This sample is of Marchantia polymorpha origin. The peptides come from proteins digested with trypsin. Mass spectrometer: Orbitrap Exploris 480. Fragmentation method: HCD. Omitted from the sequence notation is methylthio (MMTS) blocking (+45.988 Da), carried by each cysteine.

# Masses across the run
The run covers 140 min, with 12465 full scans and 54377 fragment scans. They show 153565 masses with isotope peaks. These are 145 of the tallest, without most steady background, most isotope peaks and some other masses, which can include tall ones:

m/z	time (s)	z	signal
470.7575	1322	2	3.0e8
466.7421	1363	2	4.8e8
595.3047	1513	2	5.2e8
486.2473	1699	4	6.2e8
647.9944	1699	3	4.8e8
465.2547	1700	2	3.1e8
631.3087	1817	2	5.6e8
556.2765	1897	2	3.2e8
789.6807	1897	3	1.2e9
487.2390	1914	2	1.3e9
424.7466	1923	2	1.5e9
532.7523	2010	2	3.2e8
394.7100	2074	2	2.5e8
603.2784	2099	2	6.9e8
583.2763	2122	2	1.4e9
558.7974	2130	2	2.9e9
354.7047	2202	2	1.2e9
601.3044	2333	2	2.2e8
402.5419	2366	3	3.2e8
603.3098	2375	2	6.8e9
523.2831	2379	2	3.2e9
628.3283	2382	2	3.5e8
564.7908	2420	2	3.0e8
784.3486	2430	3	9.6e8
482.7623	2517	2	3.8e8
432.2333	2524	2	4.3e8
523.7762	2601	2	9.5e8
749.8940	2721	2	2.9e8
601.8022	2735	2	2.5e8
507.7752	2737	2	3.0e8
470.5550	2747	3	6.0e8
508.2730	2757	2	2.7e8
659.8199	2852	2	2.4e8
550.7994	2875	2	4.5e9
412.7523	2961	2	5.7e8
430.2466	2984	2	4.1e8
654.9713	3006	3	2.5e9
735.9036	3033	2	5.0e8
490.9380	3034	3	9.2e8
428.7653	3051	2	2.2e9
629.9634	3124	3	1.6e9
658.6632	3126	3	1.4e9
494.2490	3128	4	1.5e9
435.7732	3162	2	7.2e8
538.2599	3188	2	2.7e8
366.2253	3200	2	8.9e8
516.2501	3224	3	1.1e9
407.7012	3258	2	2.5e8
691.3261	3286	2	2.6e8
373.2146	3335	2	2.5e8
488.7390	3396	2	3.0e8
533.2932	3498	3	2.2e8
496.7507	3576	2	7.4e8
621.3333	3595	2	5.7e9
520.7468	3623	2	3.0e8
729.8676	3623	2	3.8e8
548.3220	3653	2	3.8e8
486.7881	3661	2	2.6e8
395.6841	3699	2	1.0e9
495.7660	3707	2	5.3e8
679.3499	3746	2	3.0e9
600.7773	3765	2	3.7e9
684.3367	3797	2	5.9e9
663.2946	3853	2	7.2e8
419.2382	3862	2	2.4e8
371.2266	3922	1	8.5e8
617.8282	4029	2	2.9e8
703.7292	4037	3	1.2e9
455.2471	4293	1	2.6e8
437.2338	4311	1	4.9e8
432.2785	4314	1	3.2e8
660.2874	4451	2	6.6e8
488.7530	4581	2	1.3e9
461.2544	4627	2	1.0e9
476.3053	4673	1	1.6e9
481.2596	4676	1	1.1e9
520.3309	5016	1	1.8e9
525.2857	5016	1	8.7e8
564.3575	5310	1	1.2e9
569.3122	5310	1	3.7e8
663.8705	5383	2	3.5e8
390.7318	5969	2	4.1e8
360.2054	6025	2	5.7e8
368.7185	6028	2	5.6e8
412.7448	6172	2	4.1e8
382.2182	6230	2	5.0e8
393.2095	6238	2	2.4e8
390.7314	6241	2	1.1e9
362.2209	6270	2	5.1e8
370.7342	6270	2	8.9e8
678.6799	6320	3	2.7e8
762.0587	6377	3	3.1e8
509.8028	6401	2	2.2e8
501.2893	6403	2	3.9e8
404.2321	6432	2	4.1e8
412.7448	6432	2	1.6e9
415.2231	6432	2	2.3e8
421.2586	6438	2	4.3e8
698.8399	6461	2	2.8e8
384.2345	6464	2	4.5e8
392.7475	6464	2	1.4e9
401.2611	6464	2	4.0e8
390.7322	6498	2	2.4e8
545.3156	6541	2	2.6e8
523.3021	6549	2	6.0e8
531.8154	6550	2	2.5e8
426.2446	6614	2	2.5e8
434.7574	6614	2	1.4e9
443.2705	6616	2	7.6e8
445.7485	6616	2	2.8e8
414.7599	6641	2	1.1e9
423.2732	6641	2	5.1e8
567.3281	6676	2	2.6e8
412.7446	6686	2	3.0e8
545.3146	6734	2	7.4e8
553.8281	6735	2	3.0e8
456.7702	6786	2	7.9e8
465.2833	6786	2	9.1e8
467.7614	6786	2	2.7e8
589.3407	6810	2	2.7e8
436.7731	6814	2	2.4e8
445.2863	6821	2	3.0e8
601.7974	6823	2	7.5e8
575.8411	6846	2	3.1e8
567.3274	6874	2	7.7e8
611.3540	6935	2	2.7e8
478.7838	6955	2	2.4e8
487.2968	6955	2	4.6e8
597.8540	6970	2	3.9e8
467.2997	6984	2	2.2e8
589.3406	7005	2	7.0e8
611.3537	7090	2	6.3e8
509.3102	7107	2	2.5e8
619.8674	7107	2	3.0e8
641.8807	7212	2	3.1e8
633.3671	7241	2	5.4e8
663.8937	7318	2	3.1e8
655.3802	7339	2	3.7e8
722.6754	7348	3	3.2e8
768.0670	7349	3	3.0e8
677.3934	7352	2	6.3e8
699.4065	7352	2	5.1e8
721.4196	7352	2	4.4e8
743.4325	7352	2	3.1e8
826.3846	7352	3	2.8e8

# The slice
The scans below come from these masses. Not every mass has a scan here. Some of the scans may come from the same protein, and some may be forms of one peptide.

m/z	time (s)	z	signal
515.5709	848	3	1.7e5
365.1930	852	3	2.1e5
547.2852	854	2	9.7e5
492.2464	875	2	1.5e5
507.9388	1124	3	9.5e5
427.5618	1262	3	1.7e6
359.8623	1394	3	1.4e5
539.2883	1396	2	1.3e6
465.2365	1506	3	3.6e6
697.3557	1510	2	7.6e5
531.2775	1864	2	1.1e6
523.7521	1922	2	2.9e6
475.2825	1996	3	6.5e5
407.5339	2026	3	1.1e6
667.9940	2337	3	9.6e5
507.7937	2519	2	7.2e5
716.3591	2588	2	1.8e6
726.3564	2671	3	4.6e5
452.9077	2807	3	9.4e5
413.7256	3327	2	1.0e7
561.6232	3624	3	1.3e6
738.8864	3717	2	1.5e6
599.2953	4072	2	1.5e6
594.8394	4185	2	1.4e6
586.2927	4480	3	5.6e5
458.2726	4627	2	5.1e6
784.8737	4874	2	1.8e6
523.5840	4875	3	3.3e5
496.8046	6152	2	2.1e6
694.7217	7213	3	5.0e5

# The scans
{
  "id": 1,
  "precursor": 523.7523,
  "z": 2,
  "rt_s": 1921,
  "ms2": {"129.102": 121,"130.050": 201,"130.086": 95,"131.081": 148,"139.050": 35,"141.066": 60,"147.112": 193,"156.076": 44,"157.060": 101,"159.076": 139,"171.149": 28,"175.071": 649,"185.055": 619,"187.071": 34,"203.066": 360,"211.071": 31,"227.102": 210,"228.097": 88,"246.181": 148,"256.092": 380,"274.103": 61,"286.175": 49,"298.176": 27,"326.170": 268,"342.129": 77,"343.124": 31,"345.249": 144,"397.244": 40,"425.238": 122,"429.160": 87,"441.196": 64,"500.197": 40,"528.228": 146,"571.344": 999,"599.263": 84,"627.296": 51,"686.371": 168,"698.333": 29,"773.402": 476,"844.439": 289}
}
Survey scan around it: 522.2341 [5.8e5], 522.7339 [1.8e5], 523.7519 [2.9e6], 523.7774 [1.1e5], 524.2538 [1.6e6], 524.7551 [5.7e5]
First choice: DSASDPEVVK
P(correct): 99%
From: non-specific serine/threonine protein kinase (Mp_3g08670, A0AAF6AYR9)
Identified fragments: 129.102 = y1-H2O, 130.086 = y1-NH3, 131.081 = SA-CO internal, 141.066 = SA-H2O internal, 147.112 = y1, 159.076 = SA internal, 175.071 = a2, 185.055 = b2-H2O, 203.066 = b2, 227.102 = PE internal, 246.181 = y2, 256.092 = b3-H2O, 274.103 = b3, 286.175 = y5++, 326.170 = PEV internal, 342.129 = DPE internal, 343.124 = b4-H2O, 345.249 = y3, 425.238 = PEVV internal, 429.160 = SDPE internal, 441.196 = DPEV internal, 571.344 = y5, 686.371 = y6, 773.402 = y7, 844.439 = y8

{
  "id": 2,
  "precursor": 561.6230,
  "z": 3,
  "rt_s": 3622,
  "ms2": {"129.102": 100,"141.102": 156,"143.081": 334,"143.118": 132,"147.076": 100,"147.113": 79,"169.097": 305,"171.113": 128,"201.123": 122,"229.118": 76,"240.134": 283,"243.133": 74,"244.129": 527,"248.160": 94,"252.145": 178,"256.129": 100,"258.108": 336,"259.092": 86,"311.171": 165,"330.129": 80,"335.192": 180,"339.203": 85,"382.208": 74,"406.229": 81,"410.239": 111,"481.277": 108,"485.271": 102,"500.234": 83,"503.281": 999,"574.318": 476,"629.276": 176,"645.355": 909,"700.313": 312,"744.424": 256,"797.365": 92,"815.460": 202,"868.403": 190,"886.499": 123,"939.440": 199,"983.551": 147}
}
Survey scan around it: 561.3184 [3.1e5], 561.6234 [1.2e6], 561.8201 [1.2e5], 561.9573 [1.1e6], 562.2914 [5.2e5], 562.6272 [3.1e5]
First choice: AADLEEAPAAVAAPASTK
P(correct): 99%
From: RRM domain-containing protein (Mp_3g24820, A0AAF6B4H0)
Identified fragments: 129.102 = y1-H2O, 141.102 = AP-CO internal, 143.081 = b2, 143.118 = AV-CO internal, 147.113 = y1, 169.097 = AP internal, 171.113 = AV internal, 201.123 = DL-CO internal, 229.118 = DL internal, 240.134 = APA internal, 243.133 = LE internal, 248.160 = y2, 252.145 = y5++, 256.129 = PAS internal, 258.108 = b3, 259.092 = EE internal, 311.171 = APAA internal, 330.129 = EEA internal, 335.192 = y3, 339.203 = PAAV internal, 406.229 = y4, 410.239 = PAAVA internal, 481.277 = PAAVAA internal, 485.271 = y5-H2O, 500.234 = b5, 503.281 = y5, 574.318 = y6, 629.276 = b6, 645.355 = y7, 700.313 = b7, 744.424 = y8, 797.365 = b8, 815.460 = y9, 868.403 = b9, 886.499 = y10, 939.440 = b10, 983.551 = y11

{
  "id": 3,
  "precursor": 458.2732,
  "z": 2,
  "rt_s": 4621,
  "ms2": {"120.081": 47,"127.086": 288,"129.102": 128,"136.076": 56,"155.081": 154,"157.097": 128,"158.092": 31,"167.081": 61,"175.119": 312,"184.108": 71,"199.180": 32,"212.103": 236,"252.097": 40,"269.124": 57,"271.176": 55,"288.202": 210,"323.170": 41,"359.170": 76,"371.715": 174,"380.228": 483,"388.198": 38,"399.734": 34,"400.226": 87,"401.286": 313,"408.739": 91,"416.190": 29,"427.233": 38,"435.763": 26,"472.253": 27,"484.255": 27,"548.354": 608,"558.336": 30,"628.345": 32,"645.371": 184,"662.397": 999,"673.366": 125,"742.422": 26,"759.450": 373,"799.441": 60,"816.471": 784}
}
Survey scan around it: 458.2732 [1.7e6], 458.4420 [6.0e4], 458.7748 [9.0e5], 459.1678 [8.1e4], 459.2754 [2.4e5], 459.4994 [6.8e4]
First choice: VGPNFLLR
P(correct): 99%
From: Uncharacterized protein (AXG93_1962s1060, A0A176WDU3)
Identified fragments: 120.081 = imm F, 127.086 = GP-CO internal, 129.102 = a2, 155.081 = GP internal, 157.097 = b2, 158.092 = y1-NH3, 175.119 = y1, 184.108 = PN-CO internal, 212.103 = PN internal, 269.124 = GPN internal, 271.176 = y2-NH3, 288.202 = y2, 359.170 = PNF internal, 371.715 = y6-NH3++, 380.228 = y6++, 400.226 = y7-NH3++, 401.286 = y3, 408.739 = y7++, 416.190 = GPNF internal, 472.253 = PNFL internal, 548.354 = y4, 628.345 = b6, 645.371 = y5-NH3, 662.397 = y5, 742.422 = y6-NH3, 759.450 = y6, 799.441 = y7-NH3, 816.471 = y7

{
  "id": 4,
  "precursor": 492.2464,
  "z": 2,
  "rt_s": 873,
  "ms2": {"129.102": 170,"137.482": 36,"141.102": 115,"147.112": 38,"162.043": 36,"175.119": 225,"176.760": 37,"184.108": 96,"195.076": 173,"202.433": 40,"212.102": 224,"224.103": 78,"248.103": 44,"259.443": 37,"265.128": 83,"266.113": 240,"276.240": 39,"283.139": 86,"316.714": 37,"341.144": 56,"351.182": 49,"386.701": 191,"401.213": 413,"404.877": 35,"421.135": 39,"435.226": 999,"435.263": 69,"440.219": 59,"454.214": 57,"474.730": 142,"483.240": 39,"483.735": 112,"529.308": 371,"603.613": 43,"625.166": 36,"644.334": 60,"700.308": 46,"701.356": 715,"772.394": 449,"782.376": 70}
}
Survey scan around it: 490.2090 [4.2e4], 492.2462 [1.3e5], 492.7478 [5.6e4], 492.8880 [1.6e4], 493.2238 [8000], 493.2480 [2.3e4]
First choice: NPAGDKPER
P(correct): 99%
From: RRM domain-containing protein (Mp_3g24820, A0AAF6B4H0)
Identified fragments: 175.119 = y1, 184.108 = a2, 195.076 = b2-NH3, 212.102 = b2, 265.128 = b3-H2O, 266.113 = b3-NH3, 283.139 = b3, 341.144 = PAGD internal, 351.182 = y6++, 386.701 = y7++, 401.213 = y3, 435.226 = y8++, 483.240 = parent-H2O++, 483.735 = parent-NH3++, 529.308 = y4, 644.334 = y5, 701.356 = y6, 772.394 = y7

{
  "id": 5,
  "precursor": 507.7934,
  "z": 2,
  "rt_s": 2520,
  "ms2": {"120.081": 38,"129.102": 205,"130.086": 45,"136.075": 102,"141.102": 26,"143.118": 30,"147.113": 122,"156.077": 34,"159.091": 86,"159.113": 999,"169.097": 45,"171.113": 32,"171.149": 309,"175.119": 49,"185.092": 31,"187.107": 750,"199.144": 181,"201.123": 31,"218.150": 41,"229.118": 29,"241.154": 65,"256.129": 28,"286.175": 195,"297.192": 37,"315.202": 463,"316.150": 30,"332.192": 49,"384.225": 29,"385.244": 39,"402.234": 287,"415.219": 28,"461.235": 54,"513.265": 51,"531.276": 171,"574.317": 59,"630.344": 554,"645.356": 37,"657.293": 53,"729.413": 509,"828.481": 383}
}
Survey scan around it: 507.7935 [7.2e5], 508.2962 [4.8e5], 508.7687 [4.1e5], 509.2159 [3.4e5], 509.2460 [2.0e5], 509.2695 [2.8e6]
First choice: SVVVVESPAK
P(correct): 99%
From: DNA topoisomerase (MARPO_0025s0095, A0A2R6XBA7)
Identified fragments: 129.102 = y1-H2O, 130.086 = y1-NH3, 147.113 = y1, 159.113 = a2, 169.097 = b2-H2O, 171.149 = VV-CO internal, 185.092 = SP internal, 187.107 = b2, 199.144 = VV internal, 201.123 = y2-NH3, 218.150 = y2, 229.118 = VE internal, 256.129 = SPA internal, 286.175 = b3, 297.192 = y3-H2O, 315.202 = y3, 316.150 = VES internal, 384.225 = y4-H2O, 385.244 = b4, 402.234 = y4, 415.219 = VVES internal, 513.265 = y5-H2O, 531.276 = y5, 630.344 = y6, 729.413 = y7, 828.481 = y8
Apparently also in the isolation window: LKETYNEALEGGAK [z=3] - 332.192 = y4, 461.235 = y5, 574.317 = y6, 645.356 = y7

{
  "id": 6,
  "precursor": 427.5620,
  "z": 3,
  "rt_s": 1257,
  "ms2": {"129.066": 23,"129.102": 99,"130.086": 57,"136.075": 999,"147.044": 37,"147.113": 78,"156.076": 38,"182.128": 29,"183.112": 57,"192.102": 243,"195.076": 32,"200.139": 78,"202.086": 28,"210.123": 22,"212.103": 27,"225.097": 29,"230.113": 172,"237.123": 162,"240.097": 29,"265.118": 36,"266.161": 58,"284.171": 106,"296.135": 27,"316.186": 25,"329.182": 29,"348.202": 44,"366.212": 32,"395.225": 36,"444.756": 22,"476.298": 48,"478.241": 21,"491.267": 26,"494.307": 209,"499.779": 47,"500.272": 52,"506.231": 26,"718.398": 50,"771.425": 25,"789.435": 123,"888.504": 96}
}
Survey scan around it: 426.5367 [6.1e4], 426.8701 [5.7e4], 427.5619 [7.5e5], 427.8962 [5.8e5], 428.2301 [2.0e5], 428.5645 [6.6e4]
First choice: YTQVASHPLHK
P(correct): 99%
From: Pre-mRNA-processing factor 19 (Mp_4g08560, A0AAF6B7T1)
Identified fragments: 129.102 = y1-H2O, 130.086 = y1-NH3, 136.075 = imm Y, 147.113 = y1, 212.103 = TQ-H2O internal, 225.097 = SH internal, 230.113 = TQ internal, 237.123 = a2, 265.118 = b2, 266.161 = y2-H2O, 284.171 = y2, 296.135 = ASH internal, 316.186 = y5++, 329.182 = TQV internal, 348.202 = HPL internal, 395.225 = y7++, 444.756 = y8++, 476.298 = y4-H2O, 494.307 = y4, 499.779 = y9-H2O++, 500.272 = y9-NH3++, 718.398 = y6, 771.425 = y7-H2O, 789.435 = y7, 888.504 = y8

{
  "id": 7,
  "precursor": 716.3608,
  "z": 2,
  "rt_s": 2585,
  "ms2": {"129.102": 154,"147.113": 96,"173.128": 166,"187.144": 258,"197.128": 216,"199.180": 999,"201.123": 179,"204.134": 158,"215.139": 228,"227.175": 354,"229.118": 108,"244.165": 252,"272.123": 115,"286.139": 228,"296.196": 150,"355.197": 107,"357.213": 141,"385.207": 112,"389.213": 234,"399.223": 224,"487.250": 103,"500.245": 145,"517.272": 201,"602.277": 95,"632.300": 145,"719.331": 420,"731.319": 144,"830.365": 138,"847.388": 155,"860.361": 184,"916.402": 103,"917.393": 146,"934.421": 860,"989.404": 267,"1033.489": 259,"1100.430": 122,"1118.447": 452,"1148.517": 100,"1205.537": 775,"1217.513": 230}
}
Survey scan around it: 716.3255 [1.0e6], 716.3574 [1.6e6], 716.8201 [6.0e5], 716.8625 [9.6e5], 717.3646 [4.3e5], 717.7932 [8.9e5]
First choice: LLGDVSQSDQGQGK
P(correct): 90%
From: non-specific serine/threonine protein kinase (Mp_3g08670, A0AAF6AYR9)
Identified fragments: 129.102 = y1-H2O, 147.113 = y1, 199.180 = a2, 204.134 = y2, 227.175 = b2, 272.123 = GDV internal, 286.139 = LGD internal, 385.207 = LGDV internal, 389.213 = y4, 399.223 = b4, 500.245 = y5-NH3, 517.272 = y5, 632.300 = y6, 719.331 = y7, 830.365 = y8-NH3, 847.388 = y8, 916.402 = y9-H2O, 917.393 = y9-NH3, 934.421 = y9, 1033.489 = y10, 1148.517 = y11, 1205.537 = y12
Apparently also in the isolation window: LTVEEEEDDQPK [z=2] - 215.139 = b2, 244.165 = y2, 487.250 = y4, 602.277 = y5, 731.319 = y6, 860.361 = y7, 989.404 = y8, 1118.447 = y9, 1217.513 = y10

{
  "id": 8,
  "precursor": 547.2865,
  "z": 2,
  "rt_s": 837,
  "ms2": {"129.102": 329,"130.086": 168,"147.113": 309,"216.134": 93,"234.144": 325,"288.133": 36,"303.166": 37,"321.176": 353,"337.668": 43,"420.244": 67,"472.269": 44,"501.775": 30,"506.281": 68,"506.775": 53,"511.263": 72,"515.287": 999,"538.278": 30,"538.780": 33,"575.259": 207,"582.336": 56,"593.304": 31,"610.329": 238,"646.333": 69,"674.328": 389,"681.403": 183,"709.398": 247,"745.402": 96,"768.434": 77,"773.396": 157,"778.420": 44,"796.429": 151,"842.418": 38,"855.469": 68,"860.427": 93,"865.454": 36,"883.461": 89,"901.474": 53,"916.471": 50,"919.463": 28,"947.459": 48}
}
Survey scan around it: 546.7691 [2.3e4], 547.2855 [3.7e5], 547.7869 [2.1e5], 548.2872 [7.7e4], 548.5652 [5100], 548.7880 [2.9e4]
First choice: RM(ox)EAAVVSSK
P(correct): 99%
From: non-specific serine/threonine protein kinase (Mp_3g08670, A0AAF6AYR9)
Identified fragments: 129.102 = y1-H2O, 130.086 = y1-NH3, 147.113 = y1, 216.134 = y2-H2O, 234.144 = y2, 288.133 = b5++, 303.166 = y3-H2O, 321.176 = y3, 337.668 = b6++, 420.244 = y4, 511.263 = b5-CH4SO, 515.287 = parent-CH4SO++, 538.278 = parent-H2O++, 538.780 = parent-H2O++ isotope, 575.259 = b5, 610.329 = b6-CH4SO, 646.333 = a6, 674.328 = b6, 709.398 = b7-CH4SO, 745.402 = a7, 773.396 = b7, 796.429 = b8-CH4SO, 842.418 = b8-H2O, 860.427 = b8, 883.461 = b9-CH4SO, 919.463 = a9, 947.459 = b9

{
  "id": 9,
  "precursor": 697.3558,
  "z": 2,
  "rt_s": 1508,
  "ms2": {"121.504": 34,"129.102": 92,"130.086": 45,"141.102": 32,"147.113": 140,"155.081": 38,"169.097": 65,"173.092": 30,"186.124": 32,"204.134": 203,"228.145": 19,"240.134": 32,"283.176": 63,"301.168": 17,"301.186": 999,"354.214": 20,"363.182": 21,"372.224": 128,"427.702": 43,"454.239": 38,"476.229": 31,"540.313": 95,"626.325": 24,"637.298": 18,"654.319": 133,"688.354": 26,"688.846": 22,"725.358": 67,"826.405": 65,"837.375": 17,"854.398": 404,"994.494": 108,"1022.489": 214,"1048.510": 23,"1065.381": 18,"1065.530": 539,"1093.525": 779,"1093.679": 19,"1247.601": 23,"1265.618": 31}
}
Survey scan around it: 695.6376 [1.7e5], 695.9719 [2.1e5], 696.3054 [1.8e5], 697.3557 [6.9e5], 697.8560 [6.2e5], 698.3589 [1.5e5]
First choice: RAPEAEAEPAAPGK
P(correct): 99%
From: Pre-mRNA-processing factor 19 (Mp_4g08560, A0AAF6B7T1)
Identified fragments: 129.102 = y1-H2O, 130.086 = y1-NH3, 141.102 = AP-CO internal, 147.113 = y1, 155.081 = PG internal, 169.097 = AP internal, 186.124 = y2-H2O, 204.134 = y2, 228.145 = b2, 240.134 = PAA internal, 283.176 = y3-H2O, 301.186 = y3, 354.214 = y4-H2O, 363.182 = b7++, 372.224 = y4, 427.702 = b8++, 454.239 = b4, 476.229 = b9++, 540.313 = y6, 626.325 = a6, 637.298 = b6-NH3, 654.319 = b6, 688.354 = parent-H2O++, 688.846 = parent-NH3++, 725.358 = b7, 826.405 = a8, 837.375 = b8-NH3, 854.398 = b8, 994.494 = a10, 1022.489 = b10, 1065.530 = a11, 1093.525 = b11, 1247.601 = b13

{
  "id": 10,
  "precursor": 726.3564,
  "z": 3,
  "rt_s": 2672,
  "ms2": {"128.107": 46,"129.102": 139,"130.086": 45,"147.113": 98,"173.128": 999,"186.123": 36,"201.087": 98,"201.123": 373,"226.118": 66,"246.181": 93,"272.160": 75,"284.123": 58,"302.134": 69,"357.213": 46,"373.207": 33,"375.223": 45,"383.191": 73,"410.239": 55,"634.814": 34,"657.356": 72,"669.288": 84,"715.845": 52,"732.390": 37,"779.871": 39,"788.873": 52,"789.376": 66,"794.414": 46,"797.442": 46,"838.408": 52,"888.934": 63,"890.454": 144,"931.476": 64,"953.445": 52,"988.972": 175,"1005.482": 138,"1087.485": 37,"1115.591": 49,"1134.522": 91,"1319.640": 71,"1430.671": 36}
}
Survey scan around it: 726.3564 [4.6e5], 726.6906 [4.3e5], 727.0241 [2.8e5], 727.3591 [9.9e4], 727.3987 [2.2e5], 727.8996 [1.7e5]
First choice: TVAETVEQGKEN(deam)GTGSNVEVK
P(correct): 99%
From: DNA topoisomerase (MARPO_0025s0095, A0A2R6XBA7)
Identified fragments: 129.102 = y1-H2O, 130.086 = y1-NH3, 147.113 = y1, 173.128 = a2, 186.123 = GK internal, 201.087 = AE internal, 201.123 = b2, 246.181 = y2, 272.160 = b3, 284.123 = AET-H2O internal, 302.134 = AET internal, 357.213 = y3-H2O, 375.223 = y3, 383.191 = b4-H2O, 657.356 = y6-H2O, 715.845 = y14-NH3++, 732.390 = y7, 779.871 = y15-H2O++, 788.873 = y15++, 789.376 = y15++ isotope, 838.408 = y16++, 888.934 = y17++, 890.454 = y9, 953.445 = y18++, 988.972 = y19++, 1005.482 = y10, 1134.522 = y11, 1319.640 = y13, 1430.671 = y14-NH3

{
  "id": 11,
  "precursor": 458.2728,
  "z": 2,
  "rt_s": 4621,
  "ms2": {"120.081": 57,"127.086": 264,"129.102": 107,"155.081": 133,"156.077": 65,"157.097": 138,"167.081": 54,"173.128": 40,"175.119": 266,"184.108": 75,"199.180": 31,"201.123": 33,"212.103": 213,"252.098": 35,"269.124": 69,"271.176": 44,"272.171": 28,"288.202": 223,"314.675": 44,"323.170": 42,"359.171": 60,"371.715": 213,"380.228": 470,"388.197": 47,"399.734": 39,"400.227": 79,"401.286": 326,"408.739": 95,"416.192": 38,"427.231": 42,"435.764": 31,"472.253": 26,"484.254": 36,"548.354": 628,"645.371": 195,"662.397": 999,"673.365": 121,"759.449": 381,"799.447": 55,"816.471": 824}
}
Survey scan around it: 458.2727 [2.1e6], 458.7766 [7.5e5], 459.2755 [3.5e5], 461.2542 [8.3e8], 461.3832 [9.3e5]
The same precursor as scan 3 and at about the same time. Recurring here: that scan's y2, y3, y4, y5, y6, y6++, y7 and y7++.
First choice: VGPNFLLR
P(correct): 99%
From: Uncharacterized protein (AXG93_1962s1060, A0A176WDU3)
Identified fragments: 120.081 = imm F, 127.086 = GP-CO internal, 129.102 = a2, 155.081 = GP internal, 157.097 = b2, 175.119 = y1, 184.108 = PN-CO internal, 212.103 = PN internal, 269.124 = GPN internal, 271.176 = y2-NH3, 288.202 = y2, 359.171 = PNF internal, 371.715 = y6-NH3++, 380.228 = y6++, 400.227 = y7-NH3++, 401.286 = y3, 408.739 = y7++, 416.192 = GPNF internal, 472.253 = PNFL internal, 548.354 = y4, 645.371 = y5-NH3, 662.397 = y5, 759.449 = y6, 799.447 = y7-NH3, 816.471 = y7

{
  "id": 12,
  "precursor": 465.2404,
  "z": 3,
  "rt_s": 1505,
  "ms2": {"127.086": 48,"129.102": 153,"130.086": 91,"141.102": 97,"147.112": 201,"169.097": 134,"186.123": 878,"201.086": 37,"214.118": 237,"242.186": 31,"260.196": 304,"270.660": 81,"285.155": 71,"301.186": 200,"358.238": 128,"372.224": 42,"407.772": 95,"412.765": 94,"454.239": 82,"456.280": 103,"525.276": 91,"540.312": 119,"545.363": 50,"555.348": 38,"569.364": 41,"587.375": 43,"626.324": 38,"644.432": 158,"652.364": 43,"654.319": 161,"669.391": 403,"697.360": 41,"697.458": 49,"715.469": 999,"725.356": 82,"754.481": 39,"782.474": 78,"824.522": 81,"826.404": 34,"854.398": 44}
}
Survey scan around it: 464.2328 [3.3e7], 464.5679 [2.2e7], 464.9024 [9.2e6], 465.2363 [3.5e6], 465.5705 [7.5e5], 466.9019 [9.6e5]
Same neutral mass as scan 9, at another charge and at about the same time. Shared peaks include scan 9's b4, b6, b7, b8, y1, y3, y4 and y6.
First choice: RAPEAEAEPAAPGK
P(correct): 99%
From: Pre-mRNA-processing factor 19 (Mp_4g08560, A0AAF6B7T1)
Identified fragments: 129.102 = y1-H2O, 130.086 = y1-NH3, 147.112 = y1, 186.123 = y2-H2O, 270.660 = y6++, 301.186 = y3, 372.224 = y4, 454.239 = b4, 525.276 = b5, 540.312 = y6, 626.324 = a6, 654.319 = b6, 697.360 = parent++, 725.356 = b7, 826.404 = a8, 854.398 = b8

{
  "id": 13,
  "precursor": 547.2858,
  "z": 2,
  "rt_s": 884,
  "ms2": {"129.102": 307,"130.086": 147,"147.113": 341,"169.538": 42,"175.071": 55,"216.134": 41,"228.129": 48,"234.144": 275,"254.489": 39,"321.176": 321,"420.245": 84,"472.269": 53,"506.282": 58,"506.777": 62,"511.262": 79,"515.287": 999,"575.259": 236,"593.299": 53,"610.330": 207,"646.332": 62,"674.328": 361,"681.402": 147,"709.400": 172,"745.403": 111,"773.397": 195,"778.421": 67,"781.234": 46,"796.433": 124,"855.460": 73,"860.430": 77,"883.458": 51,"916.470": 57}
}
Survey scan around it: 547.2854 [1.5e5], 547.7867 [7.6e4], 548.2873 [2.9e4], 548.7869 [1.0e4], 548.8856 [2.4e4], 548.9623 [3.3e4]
The same precursor as scan 8. Recurring here: that scan's b5, b6, b7, b8, y1, y2, y3 and y4.
First choice: RM(ox)EAAVVSSK
P(correct): 99%
From: non-specific serine/threonine protein kinase (Mp_3g08670, A0AAF6AYR9)
Identified fragments: 129.102 = y1-H2O, 130.086 = y1-NH3, 147.113 = y1, 175.071 = SS internal, 216.134 = y2-H2O, 234.144 = y2, 321.176 = y3, 420.245 = y4, 511.262 = b5-CH4SO, 515.287 = parent-CH4SO++, 575.259 = b5, 610.330 = b6-CH4SO, 646.332 = a6, 674.328 = b6, 709.400 = b7-CH4SO, 745.403 = a7, 773.397 = b7, 796.433 = b8-CH4SO, 860.430 = b8, 883.458 = b9-CH4SO

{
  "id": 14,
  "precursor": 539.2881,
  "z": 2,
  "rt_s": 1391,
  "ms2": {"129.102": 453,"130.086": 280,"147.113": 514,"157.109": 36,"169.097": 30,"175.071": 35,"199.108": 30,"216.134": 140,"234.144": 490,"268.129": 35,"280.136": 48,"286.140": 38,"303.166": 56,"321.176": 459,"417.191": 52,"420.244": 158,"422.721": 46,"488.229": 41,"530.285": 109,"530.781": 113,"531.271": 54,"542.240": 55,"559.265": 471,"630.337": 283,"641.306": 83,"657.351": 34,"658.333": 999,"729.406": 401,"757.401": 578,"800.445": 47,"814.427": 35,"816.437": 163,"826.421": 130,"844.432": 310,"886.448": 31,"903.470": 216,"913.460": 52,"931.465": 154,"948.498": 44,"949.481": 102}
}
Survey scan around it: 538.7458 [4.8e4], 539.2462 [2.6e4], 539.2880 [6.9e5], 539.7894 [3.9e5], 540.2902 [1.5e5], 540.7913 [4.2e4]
Compared with scan 13, this peptide measures about 16.00 Da lighter. Shared peaks include scan 13's y1, y2, y3 and y4. Moved by the same mass: scan 13's b5 to 559.265, b6 to 658.333, b7 to 757.401, b8 to 844.432.
First choice: RMEAAVVSSK
P(correct): 99%
From: non-specific serine/threonine protein kinase (Mp_3g08670, A0AAF6AYR9)
Identified fragments: 129.102 = y1-H2O, 130.086 = y1-NH3, 147.113 = y1, 175.071 = SS internal, 216.134 = y2-H2O, 234.144 = y2, 280.136 = b5++, 303.166 = y3-H2O, 321.176 = y3, 417.191 = b3, 420.244 = y4, 422.721 = b8++, 488.229 = b4, 530.285 = parent-H2O++, 530.781 = parent-NH3++, 531.271 = a5, 542.240 = b5-NH3, 559.265 = b5, 630.337 = a6, 641.306 = b6-NH3, 658.333 = b6, 729.406 = a7, 757.401 = b7, 816.437 = a8, 826.421 = b8-H2O, 844.432 = b8, 903.470 = a9, 913.460 = b9-H2O, 931.465 = b9

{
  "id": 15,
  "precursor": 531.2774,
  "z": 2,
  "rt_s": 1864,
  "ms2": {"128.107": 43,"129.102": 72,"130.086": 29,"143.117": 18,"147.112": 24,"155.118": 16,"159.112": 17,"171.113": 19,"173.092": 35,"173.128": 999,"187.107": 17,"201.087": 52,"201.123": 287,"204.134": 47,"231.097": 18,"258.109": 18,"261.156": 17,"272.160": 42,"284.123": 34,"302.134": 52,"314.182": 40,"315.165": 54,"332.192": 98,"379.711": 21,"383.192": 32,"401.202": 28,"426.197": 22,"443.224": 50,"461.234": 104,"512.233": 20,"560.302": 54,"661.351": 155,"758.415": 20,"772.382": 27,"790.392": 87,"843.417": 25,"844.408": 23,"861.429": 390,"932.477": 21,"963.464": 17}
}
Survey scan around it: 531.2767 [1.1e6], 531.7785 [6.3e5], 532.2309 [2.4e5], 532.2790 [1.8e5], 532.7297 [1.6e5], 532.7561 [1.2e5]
Against scan 10, the neutral mass is about 1115.51 Da lighter. Shared peaks include that scan's b2, b3 and y1. Shifted by that mass: scan 10's y13 to 204.134 (y2 here).
First choice: TVAETVEQGK
P(correct): 99%
From: DNA topoisomerase (MARPO_0025s0095, A0A2R6XBA7)
Identified fragments: 129.102 = y1-H2O, 130.086 = y1-NH3, 143.117 = VA-CO internal, 147.112 = y1, 171.113 = VA internal, 173.092 = AE-CO internal, 173.128 = a2, 187.107 = y2-NH3, 201.087 = AE internal, 201.123 = b2, 204.134 = y2, 231.097 = ET internal, 258.109 = EQ internal, 272.160 = b3, 284.123 = AET-H2O internal, 302.134 = AET internal, 314.182 = y3-H2O, 315.165 = y3-NH3, 332.192 = y3, 383.192 = b4-H2O, 401.202 = b4, 443.224 = y4-H2O, 461.234 = y4, 560.302 = y5, 661.351 = y6, 772.382 = y7-H2O, 790.392 = y7, 843.417 = y8-H2O, 844.408 = y8-NH3, 861.429 = y8

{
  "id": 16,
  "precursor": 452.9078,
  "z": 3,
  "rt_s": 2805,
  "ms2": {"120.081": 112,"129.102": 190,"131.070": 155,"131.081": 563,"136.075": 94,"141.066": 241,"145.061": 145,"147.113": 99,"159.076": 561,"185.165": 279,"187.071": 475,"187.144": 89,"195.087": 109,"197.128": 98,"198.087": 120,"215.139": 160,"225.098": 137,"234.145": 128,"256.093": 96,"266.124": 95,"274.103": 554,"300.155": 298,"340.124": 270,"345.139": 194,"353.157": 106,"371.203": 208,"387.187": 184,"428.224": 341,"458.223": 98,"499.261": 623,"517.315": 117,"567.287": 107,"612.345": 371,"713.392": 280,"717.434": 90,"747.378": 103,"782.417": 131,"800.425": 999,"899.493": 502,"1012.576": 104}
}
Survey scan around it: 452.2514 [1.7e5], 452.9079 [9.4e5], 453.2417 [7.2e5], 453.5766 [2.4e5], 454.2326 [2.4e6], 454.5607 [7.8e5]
First choice: ASGEIVSTLAGHSK
P(correct): 99%
From: Pre-mRNA-processing factor 19 (Mp_4g08560, A0AAF6B7T1)
Identified fragments: 129.102 = y1-H2O, 131.081 = a2, 141.066 = b2-H2O, 145.061 = SG internal, 147.113 = y1, 159.076 = b2, 187.071 = GE internal, 187.144 = TL-CO internal, 195.087 = GH internal, 197.128 = TL-H2O internal, 198.087 = b3-H2O, 215.139 = TL internal, 225.098 = HS internal, 234.145 = y2, 256.093 = SGE-H2O internal, 266.124 = AGH internal, 274.103 = SGE internal, 300.155 = GEI internal, 345.139 = b4, 353.157 = AGHS internal, 371.203 = y3, 387.187 = SGEI internal, 428.224 = y4, 458.223 = b5, 499.261 = y5, 612.345 = y6, 713.392 = y7, 782.417 = y8-H2O, 800.425 = y8, 899.493 = y9, 1012.576 = y10

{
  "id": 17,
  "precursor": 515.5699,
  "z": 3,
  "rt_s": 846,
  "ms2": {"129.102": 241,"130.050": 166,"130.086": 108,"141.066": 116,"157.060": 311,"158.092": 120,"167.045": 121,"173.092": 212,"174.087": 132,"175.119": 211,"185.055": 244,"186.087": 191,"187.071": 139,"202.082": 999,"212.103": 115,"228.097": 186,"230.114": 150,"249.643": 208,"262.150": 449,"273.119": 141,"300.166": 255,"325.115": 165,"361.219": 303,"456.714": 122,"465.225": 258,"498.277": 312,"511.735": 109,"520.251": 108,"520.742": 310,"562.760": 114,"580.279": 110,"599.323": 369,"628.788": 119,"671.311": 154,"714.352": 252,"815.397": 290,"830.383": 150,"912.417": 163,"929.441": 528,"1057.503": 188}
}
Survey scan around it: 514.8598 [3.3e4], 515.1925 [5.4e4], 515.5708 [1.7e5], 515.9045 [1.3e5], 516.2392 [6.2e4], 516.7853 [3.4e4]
First choice: SNANTQNTDTHVSR
P(correct): 99%
From: non-specific serine/threonine protein kinase (Mp_3g08670, A0AAF6AYR9)
Identified fragments: 158.092 = y1-NH3, 174.087 = a2, 175.119 = y1, 185.055 = b2-NH3, 186.087 = NA internal, 202.082 = b2, 212.103 = TQ-H2O internal, 230.114 = TQ internal, 249.643 = y4++, 262.150 = y2, 273.119 = b3, 300.166 = y5++, 361.219 = y3, 456.714 = y8-NH3++, 465.225 = y8++, 498.277 = y4, 520.251 = y9-H2O++, 520.742 = y9-NH3++, 599.323 = y5, 714.352 = y6, 815.397 = y7, 912.417 = y8-NH3, 929.441 = y8, 1057.503 = y9

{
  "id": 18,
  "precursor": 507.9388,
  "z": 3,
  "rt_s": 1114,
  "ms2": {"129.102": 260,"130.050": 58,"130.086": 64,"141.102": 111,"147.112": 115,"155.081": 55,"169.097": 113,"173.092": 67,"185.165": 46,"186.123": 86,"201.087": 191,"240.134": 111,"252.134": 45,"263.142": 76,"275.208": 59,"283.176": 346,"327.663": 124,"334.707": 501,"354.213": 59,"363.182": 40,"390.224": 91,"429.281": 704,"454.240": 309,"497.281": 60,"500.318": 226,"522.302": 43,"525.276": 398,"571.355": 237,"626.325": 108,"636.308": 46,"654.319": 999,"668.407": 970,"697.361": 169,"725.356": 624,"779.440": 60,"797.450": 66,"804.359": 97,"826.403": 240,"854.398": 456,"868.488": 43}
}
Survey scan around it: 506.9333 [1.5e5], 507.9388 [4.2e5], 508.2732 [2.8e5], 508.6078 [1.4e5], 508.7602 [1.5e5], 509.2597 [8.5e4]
Against scan 12, this peptide measures about 128.10 Da heavier. The peaks in common include that scan's b4, b5, b6, b7, b8 and y1. Shifted by that mass, divided by the ion's charge: scan 12's y3 to 429.281 (y4 here), y4 to 500.318 (y5 here), y6 to 668.407 (y7 here), y6++ to 334.707 (y7++ here).
First choice: RAPEAEAEPAAPGKK
P(correct): 99%
From: Pre-mRNA-processing factor 19 (Mp_4g08560, A0AAF6B7T1)
Identified fragments: 129.102 = y1-H2O, 130.086 = y1-NH3, 141.102 = AP-CO internal, 147.112 = y1, 155.081 = PG internal, 169.097 = AP internal, 173.092 = EA-CO internal, 186.123 = GK internal, 201.087 = EA internal, 240.134 = PAA internal, 263.142 = b5++, 275.208 = y2, 283.176 = PGK internal, 327.663 = b6++, 334.707 = y7++, 354.213 = APGK internal, 363.182 = b7++, 390.224 = y8-H2O++, 429.281 = y4, 454.240 = b4, 497.281 = a5, 500.318 = y5, 522.302 = PAAPGK internal, 525.276 = b5, 571.355 = y6, 626.325 = a6, 636.308 = b6-H2O, 654.319 = b6, 668.407 = y7, 697.361 = a7, 725.356 = b7, 779.440 = y8-H2O, 797.450 = y8, 826.403 = a8, 854.398 = b8, 868.488 = y9

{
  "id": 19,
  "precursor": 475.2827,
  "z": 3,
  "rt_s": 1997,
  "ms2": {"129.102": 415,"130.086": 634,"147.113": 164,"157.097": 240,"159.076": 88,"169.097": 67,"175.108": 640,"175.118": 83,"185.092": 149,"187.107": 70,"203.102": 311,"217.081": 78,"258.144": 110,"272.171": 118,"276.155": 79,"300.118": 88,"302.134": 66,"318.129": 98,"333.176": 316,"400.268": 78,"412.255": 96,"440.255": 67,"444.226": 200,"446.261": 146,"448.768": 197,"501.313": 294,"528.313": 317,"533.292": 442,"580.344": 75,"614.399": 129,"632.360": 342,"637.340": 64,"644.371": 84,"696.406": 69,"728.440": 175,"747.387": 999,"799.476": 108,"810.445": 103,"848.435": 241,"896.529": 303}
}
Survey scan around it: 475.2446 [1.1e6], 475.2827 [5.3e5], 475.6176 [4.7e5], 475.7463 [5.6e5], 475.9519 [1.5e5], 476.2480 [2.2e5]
First choice: KAASGLPANLTKPR
P(correct): 99%
From: Uncharacterized protein (AXG93_1962s1060, A0A176WDU3)
Identified fragments: 175.118 = y1, 258.144 = SGL internal, 272.171 = y2, 400.268 = y3, 440.255 = y8-NH3++, 448.768 = y8++, 501.313 = y4, 528.313 = b6, 614.399 = y5, 696.406 = b8, 728.440 = y6, 799.476 = y7, 810.445 = b9, 896.529 = y8

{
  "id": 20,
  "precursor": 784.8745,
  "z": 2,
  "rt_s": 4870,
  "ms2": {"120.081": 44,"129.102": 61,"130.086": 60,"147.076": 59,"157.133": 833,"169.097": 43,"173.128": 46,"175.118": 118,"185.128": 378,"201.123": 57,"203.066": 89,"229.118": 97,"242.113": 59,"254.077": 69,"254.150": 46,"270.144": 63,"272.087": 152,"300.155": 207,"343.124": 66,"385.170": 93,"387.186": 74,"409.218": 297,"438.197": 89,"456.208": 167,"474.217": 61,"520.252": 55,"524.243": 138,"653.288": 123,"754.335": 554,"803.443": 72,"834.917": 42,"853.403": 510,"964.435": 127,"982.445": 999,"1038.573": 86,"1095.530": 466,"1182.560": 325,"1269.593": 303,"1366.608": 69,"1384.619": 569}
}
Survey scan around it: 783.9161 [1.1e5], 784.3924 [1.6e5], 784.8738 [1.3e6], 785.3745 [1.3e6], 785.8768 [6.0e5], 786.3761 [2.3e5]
First choice: AIDSSIEVTEDSFR
P(correct): 99%
From: non-specific serine/threonine protein kinase (Mp_3g08670, A0AAF6AYR9)
Identified fragments: 120.081 = imm F, 157.133 = a2, 173.128 = SI-CO internal, 175.118 = y1, 185.128 = b2, 201.123 = SI internal, 203.066 = DS internal, 229.118 = ID internal, 300.155 = b3, 387.186 = b4, 409.218 = y3, 456.208 = b5-H2O, 474.217 = b5, 524.243 = y4, 653.288 = y5, 754.335 = y6, 853.403 = y7, 964.435 = y8-H2O, 982.445 = y8, 1095.530 = y9, 1182.560 = y10, 1269.593 = y11, 1366.608 = y12-H2O, 1384.619 = y12

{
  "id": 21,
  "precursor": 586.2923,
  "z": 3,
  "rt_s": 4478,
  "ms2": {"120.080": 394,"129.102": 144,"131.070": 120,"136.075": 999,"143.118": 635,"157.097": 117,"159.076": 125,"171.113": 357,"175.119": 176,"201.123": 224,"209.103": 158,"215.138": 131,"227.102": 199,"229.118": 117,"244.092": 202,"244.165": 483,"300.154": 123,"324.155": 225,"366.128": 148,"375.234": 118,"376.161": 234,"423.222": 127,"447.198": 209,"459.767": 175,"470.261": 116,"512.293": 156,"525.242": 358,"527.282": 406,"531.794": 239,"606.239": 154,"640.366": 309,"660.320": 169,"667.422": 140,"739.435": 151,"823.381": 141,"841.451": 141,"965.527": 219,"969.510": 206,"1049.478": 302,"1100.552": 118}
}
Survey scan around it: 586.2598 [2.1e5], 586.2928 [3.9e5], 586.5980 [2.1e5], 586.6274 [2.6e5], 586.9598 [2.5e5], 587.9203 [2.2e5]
First choice: YSDLSEPPEVIGPEPK
P(correct): 99%
From: Uncharacterized protein (AXG93_1962s1060, A0A176WDU3)
Identified fragments: 129.102 = y1-H2O, 136.075 = imm Y, 244.165 = y2, 324.155 = EPP internal, 366.128 = b3, 423.222 = PPEV internal, 470.261 = y4, 527.282 = y5, 531.794 = y10++, 640.366 = y6, 739.435 = y7, 965.527 = y9
Apparently also in the isolation window: AVEINEMQDTIHSLR [z=3] - 171.113 = b2, 175.119 = y1, 300.154 = b3, 375.234 = y3, 512.293 = y4, 841.451 = y7, 969.510 = y8, 1100.552 = y9

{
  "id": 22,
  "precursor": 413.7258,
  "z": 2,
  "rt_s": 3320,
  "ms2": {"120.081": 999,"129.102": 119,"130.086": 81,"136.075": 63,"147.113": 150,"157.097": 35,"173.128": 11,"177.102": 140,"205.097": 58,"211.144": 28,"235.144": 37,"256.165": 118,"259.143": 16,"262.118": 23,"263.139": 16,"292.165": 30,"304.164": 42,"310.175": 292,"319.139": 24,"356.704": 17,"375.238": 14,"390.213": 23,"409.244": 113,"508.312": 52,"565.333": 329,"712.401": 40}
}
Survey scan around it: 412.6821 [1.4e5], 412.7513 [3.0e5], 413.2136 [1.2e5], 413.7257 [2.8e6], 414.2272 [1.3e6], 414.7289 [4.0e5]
First choice: GGFGVVYK
P(correct): 99%
From: non-specific serine/threonine protein kinase (Mp_3g08670, A0AAF6AYR9)
Identified fragments: 120.081 = imm F, 129.102 = y1-H2O, 130.086 = y1-NH3, 136.075 = imm Y, 147.113 = y1, 157.097 = GV internal, 177.102 = GF-CO internal, 205.097 = GF internal, 235.144 = VY-CO internal, 256.165 = GVV internal, 262.118 = b3, 263.139 = VY internal, 292.165 = y2-H2O, 304.164 = FGV internal, 310.175 = y2, 319.139 = b4, 356.704 = y6++, 409.244 = y3, 508.312 = y4, 565.333 = y5, 712.401 = y6

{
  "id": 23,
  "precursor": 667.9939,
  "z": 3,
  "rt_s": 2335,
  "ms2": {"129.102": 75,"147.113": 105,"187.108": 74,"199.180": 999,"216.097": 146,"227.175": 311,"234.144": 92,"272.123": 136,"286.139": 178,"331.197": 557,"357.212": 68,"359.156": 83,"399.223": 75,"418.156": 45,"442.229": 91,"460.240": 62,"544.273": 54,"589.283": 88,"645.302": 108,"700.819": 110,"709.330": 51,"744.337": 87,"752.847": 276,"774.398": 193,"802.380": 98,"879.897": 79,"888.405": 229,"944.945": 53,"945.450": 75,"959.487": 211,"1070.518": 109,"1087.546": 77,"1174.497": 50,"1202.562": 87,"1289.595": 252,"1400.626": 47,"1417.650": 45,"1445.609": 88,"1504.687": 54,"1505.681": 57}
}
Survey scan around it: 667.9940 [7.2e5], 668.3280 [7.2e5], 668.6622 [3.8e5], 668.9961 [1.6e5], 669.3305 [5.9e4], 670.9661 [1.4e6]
Relative to scan 7, the neutral mass is about 570.25 Da heavier. Recurring here: scan 7's b2, b4 and y1. Shifted by that mass: that scan's y2 to 774.398 (y7 here), y4 to 959.487 (y9 here), y5 to 1087.546 (y10 here), y6 to 1202.562 (y11 here), y7 to 1289.595 (y12 here).
First choice: LLGDVSQSDQGQGKEEPSK
P(correct): 99%
From: non-specific serine/threonine protein kinase (Mp_3g08670, A0AAF6AYR9)
Identified fragments: 129.102 = y1-H2O, 147.113 = y1, 187.108 = VS internal, 199.180 = a2, 216.097 = SQ internal, 227.175 = b2, 234.144 = y2, 272.123 = GDV internal, 286.139 = y5-H2O++, 331.197 = y3, 359.156 = GDVS internal, 399.223 = b4, 418.156 = SQSD internal, 442.229 = y4-H2O, 460.240 = y4, 544.273 = y10++, 589.283 = y5, 645.302 = y12++, 700.819 = y13-NH3++, 709.330 = y13++, 744.337 = y14-NH3++, 752.847 = y14++, 774.398 = y7, 802.380 = y15++, 879.897 = y17-NH3++, 888.405 = y17++, 944.945 = y18++, 945.450 = y18++ isotope, 959.487 = y9, 1070.518 = y10-NH3, 1087.546 = y10, 1202.562 = y11, 1289.595 = y12, 1400.626 = y13-NH3, 1417.650 = y13, 1504.687 = y14, 1505.681 = y14 isotope

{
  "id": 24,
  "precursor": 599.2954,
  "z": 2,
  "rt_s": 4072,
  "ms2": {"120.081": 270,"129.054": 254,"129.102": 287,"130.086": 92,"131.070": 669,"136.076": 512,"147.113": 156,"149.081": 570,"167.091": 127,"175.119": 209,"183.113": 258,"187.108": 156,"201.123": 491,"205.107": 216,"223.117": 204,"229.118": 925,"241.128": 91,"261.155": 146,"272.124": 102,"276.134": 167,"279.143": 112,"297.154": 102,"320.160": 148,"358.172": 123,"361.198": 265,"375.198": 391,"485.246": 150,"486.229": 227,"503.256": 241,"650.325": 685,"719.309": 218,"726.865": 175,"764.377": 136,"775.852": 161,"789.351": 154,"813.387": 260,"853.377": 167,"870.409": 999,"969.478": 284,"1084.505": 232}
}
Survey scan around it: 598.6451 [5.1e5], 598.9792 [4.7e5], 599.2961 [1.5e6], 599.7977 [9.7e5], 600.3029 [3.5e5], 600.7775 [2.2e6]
First choice: LDVGYFQNNK
P(correct): 99%
From: non-specific serine/threonine protein kinase (Mp_3g08670, A0AAF6AYR9)
Identified fragments: 120.081 = imm F, 129.102 = y1-H2O, 130.086 = y1-NH3, 136.076 = imm Y, 147.113 = y1, 201.123 = a2, 229.118 = b2, 261.155 = y2, 272.124 = DVG internal, 276.134 = FQ internal, 320.160 = VGY internal, 358.172 = y3-NH3, 375.198 = y3, 485.246 = y8++, 486.229 = y4-NH3, 503.256 = y4, 650.325 = y5, 813.387 = y6, 853.377 = y7-NH3, 870.409 = y7, 969.478 = y8, 1084.505 = y9

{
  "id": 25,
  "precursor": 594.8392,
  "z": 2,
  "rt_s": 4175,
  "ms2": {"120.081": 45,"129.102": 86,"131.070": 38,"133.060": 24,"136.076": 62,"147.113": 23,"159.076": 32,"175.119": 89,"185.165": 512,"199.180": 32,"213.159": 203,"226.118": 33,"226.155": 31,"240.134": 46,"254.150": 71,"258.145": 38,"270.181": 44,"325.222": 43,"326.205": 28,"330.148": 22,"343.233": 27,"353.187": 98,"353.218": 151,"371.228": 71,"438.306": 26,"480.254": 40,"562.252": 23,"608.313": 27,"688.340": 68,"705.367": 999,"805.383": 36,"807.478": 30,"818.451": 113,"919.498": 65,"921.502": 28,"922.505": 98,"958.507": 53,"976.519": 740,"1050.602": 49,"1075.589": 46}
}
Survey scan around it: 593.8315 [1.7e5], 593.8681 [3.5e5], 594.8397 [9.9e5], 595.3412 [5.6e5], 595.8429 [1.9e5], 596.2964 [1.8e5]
First choice: LVGTIPQSFAR
P(correct): 99%
From: non-specific serine/threonine protein kinase (Mp_3g08670, A0AAF6AYR9)
Identified fragments: 120.081 = imm F, 159.076 = GT internal, 175.119 = y1, 185.165 = a2, 213.159 = b2, 226.118 = PQ internal, 240.134 = VGT-H2O internal, 258.145 = VGT internal, 270.181 = b3, 343.233 = a4, 353.187 = y6++, 353.218 = b4-H2O, 371.228 = b4, 480.254 = y4, 608.313 = y5, 688.340 = y6-NH3, 705.367 = y6, 818.451 = y7, 919.498 = y8, 958.507 = y9-H2O, 976.519 = y9, 1075.589 = y10

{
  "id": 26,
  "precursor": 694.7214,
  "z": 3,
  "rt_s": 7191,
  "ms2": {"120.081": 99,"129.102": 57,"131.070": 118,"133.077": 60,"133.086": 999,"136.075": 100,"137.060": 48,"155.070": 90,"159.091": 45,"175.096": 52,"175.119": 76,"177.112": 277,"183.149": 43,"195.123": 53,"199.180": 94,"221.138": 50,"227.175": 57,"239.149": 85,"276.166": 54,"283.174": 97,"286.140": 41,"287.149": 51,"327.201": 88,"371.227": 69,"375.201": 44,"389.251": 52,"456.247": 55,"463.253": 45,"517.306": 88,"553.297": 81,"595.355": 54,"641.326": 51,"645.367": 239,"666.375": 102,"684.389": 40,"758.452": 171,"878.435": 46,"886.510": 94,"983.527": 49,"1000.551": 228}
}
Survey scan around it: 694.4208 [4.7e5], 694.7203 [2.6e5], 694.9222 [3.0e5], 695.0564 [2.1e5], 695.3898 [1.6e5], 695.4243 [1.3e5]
First choice: LGLEGTIPSTINQLQQLTR
P(correct): 99%
From: non-specific serine/threonine protein kinase (Mp_3g08670, A0AAF6AYR9)
Identified fragments: 175.119 = y1, 276.166 = y2, 286.140 = PST internal, 389.251 = y3, 517.306 = y4, 553.297 = b6-H2O, 641.326 = PSTINQ internal, 645.367 = y5, 666.375 = b7-H2O, 684.389 = b7, 758.452 = y6, 886.510 = y7, 983.527 = y8-NH3, 1000.551 = y8

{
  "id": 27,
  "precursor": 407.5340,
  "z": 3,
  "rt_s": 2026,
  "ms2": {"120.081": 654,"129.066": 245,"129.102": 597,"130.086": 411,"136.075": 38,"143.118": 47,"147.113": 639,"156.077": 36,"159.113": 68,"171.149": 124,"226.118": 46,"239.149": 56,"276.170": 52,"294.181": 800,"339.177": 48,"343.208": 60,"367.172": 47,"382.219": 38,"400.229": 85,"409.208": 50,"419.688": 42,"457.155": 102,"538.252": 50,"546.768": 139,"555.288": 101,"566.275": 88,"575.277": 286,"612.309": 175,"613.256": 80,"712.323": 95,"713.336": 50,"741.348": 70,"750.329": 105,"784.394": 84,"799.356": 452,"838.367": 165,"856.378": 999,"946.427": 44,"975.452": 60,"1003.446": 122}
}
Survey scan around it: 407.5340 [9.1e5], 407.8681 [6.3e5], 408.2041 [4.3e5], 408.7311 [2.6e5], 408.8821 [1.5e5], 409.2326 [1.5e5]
First choice: AGSVRPDEDFK
P(correct): 99%
From: DNA topoisomerase (MARPO_0025s0095, A0A2R6XBA7)
Identified fragments: 120.081 = imm F, 129.066 = b2, 129.102 = y1-H2O, 130.086 = y1-NH3, 147.113 = y1, 276.170 = y2-H2O, 294.181 = y2, 343.208 = SVR internal, 400.229 = GSVR internal, 409.208 = y3, 457.155 = PDED internal, 538.252 = y4, 546.768 = y9++, 566.275 = y10-H2O++, 575.277 = y10++, 750.329 = y6

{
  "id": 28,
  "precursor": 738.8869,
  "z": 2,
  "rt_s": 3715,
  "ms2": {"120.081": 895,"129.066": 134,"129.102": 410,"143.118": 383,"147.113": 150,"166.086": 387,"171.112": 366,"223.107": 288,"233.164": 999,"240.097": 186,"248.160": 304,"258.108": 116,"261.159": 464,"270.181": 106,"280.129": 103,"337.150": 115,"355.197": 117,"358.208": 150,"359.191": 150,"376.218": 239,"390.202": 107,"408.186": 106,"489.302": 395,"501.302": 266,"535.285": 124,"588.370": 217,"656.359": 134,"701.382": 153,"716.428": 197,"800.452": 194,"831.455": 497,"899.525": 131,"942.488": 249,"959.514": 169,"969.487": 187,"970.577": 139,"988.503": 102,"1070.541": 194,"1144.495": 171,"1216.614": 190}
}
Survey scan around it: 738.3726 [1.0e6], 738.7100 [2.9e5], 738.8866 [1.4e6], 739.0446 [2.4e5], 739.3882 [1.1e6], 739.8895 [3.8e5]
First choice: FLEQQNQVLETK
P(correct): 95%
Identified fragments: 120.081 = imm F, 129.102 = y1-H2O, 147.113 = y1, 233.164 = a2, 240.097 = EQ-H2O internal, 248.160 = y2, 258.108 = EQ internal, 261.159 = b2, 359.191 = y3-H2O, 390.202 = b3, 535.285 = y9-H2O++, 831.455 = y7, 942.488 = y8-NH3, 959.514 = y8, 1070.541 = y9-NH3, 1216.614 = y10

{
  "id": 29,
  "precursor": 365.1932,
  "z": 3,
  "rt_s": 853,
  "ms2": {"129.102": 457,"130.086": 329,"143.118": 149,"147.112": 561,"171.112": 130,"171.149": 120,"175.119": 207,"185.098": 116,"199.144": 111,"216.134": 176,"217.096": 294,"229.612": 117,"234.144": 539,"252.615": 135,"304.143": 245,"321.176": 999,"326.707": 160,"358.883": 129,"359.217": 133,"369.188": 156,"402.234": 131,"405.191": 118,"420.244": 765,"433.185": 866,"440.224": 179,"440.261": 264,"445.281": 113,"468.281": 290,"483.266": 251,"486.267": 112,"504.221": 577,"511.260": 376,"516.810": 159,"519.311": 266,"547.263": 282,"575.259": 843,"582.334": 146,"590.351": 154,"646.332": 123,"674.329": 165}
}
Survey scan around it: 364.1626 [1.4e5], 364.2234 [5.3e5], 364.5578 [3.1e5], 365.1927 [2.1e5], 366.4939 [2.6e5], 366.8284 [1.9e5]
Same neutral mass as scan 8, at another charge and at about the same time. Shared peaks include that scan's b5, b6, y1, y2, y3 and y4.
First choice: RM(ox)EAAVVSSK
P(correct): 99%
From: non-specific serine/threonine protein kinase (Mp_3g08670, A0AAF6AYR9)
Identified fragments: 129.102 = y1-H2O, 130.086 = y1-NH3, 143.118 = AV-CO internal, 147.112 = y1, 171.112 = AV internal, 171.149 = VV-CO internal, 199.144 = VV internal, 216.134 = y2-H2O, 217.096 = b3++, 234.144 = y2, 252.615 = b4++, 304.143 = b2, 321.176 = y3, 369.188 = b3-CH4SO, 402.234 = y4-H2O, 405.191 = a3, 420.244 = y4, 433.185 = b3, 440.224 = b4-CH4SO, 504.221 = b4, 511.260 = b5-CH4SO, 519.311 = y5, 547.263 = a5, 575.259 = b5, 590.351 = y6, 646.332 = a6, 674.329 = b6

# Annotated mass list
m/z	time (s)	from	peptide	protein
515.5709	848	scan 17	SNANTQNTDTHVSR	non-specific serine/threonine protein kinase (A0AAF6AYR9)
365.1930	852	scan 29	RM(ox)EAAVVSSK	non-specific serine/threonine protein kinase (A0AAF6AYR9)
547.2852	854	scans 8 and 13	RM(ox)EAAVVSSK	non-specific serine/threonine protein kinase (A0AAF6AYR9)
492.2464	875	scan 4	NPAGDKPER	RRM domain-containing protein (A0AAF6B4H0)
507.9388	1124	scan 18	RAPEAEAEPAAPGKK	Pre-mRNA-processing factor 19 (A0AAF6B7T1)
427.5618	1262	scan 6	YTQVASHPLHK	Pre-mRNA-processing factor 19 (A0AAF6B7T1)
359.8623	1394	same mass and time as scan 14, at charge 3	RMEAAVVSSK	non-specific serine/threonine protein kinase (A0AAF6AYR9)
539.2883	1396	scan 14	RMEAAVVSSK	non-specific serine/threonine protein kinase (A0AAF6AYR9)
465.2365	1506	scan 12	RAPEAEAEPAAPGK	Pre-mRNA-processing factor 19 (A0AAF6B7T1)
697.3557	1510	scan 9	RAPEAEAEPAAPGK	Pre-mRNA-processing factor 19 (A0AAF6B7T1)
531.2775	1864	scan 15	TVAETVEQGK	DNA topoisomerase (A0A2R6XBA7)
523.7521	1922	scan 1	DSASDPEVVK	non-specific serine/threonine protein kinase (A0AAF6AYR9)
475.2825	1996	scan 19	KAASGLPANLTKPR	Uncharacterized protein (A0A176WDU3)
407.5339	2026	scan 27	AGSVRPDEDFK	DNA topoisomerase (A0A2R6XBA7)
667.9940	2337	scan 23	LLGDVSQSDQGQGKEEPSK	non-specific serine/threonine protein kinase (A0AAF6AYR9)
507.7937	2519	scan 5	SVVVVESPAK	DNA topoisomerase (A0A2R6XBA7)
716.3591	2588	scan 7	LLGDVSQSDQGQGK	non-specific serine/threonine protein kinase (A0AAF6AYR9)
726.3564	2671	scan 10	TVAETVEQGKEN(deam)GTGSNVEVK	DNA topoisomerase (A0A2R6XBA7)
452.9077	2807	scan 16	ASGEIVSTLAGHSK	Pre-mRNA-processing factor 19 (A0AAF6B7T1)
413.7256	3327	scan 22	GGFGVVYK	non-specific serine/threonine protein kinase (A0AAF6AYR9)
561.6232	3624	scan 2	AADLEEAPAAVAAPASTK	RRM domain-containing protein (A0AAF6B4H0)
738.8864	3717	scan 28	FLEQQNQVLETK	-
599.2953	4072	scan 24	LDVGYFQNNK	non-specific serine/threonine protein kinase (A0AAF6AYR9)
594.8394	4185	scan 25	LVGTIPQSFAR	non-specific serine/threonine protein kinase (A0AAF6AYR9)
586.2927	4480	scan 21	YSDLSEPPEVIGPEPK	Uncharacterized protein (A0A176WDU3)
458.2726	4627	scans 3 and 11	VGPNFLLR	Uncharacterized protein (A0A176WDU3)
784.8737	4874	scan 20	AIDSSIEVTEDSFR	non-specific serine/threonine protein kinase (A0AAF6AYR9)
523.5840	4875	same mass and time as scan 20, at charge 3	AIDSSIEVTEDSFR	non-specific serine/threonine protein kinase (A0AAF6AYR9)
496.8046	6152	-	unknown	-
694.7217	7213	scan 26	LGLEGTIPSTINQLQQLTR	non-specific serine/threonine protein kinase (A0AAF6AYR9)

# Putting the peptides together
- Scans 1, 7, 8, 13, 14, 17, 20, 22, 23, 24, 25, 26 and 29: 10 peptides of non-specific serine/threonine protein kinase (Mp_3g08670, A0AAF6AYR9). These scans cover residues 86-104, 125-134, 285-295, 574-583, 588-601, 640-647, 660-669, 864-877 and 957-975 of its 988 residues.
- Scans 2 and 4: 2 peptides of RRM domain-containing protein (Mp_3g24820, A0AAF6B4H0). These scans cover residues 69-86 and 271-279 of its 285 residues.
- Scans 3, 11, 19 and 21: 3 peptides of Uncharacterized protein (AXG93_1962s1060, A0A176WDU3). These scans cover residues 21-36, 106-113 and 130-143 of its 176 residues.
- Scans 5, 10, 15 and 27: 4 peptides of DNA topoisomerase (MARPO_0025s0095, A0A2R6XBA7). These scans cover residues 267-276, 304-314 and 1147-1167 of its 1203 residues.
- Scans 6, 9, 12, 16 and 18: 4 peptides of Pre-mRNA-processing factor 19 (Mp_4g08560, A0AAF6B7T1). These scans cover residues 153-167, 209-219 and 252-265 of its 525 residues.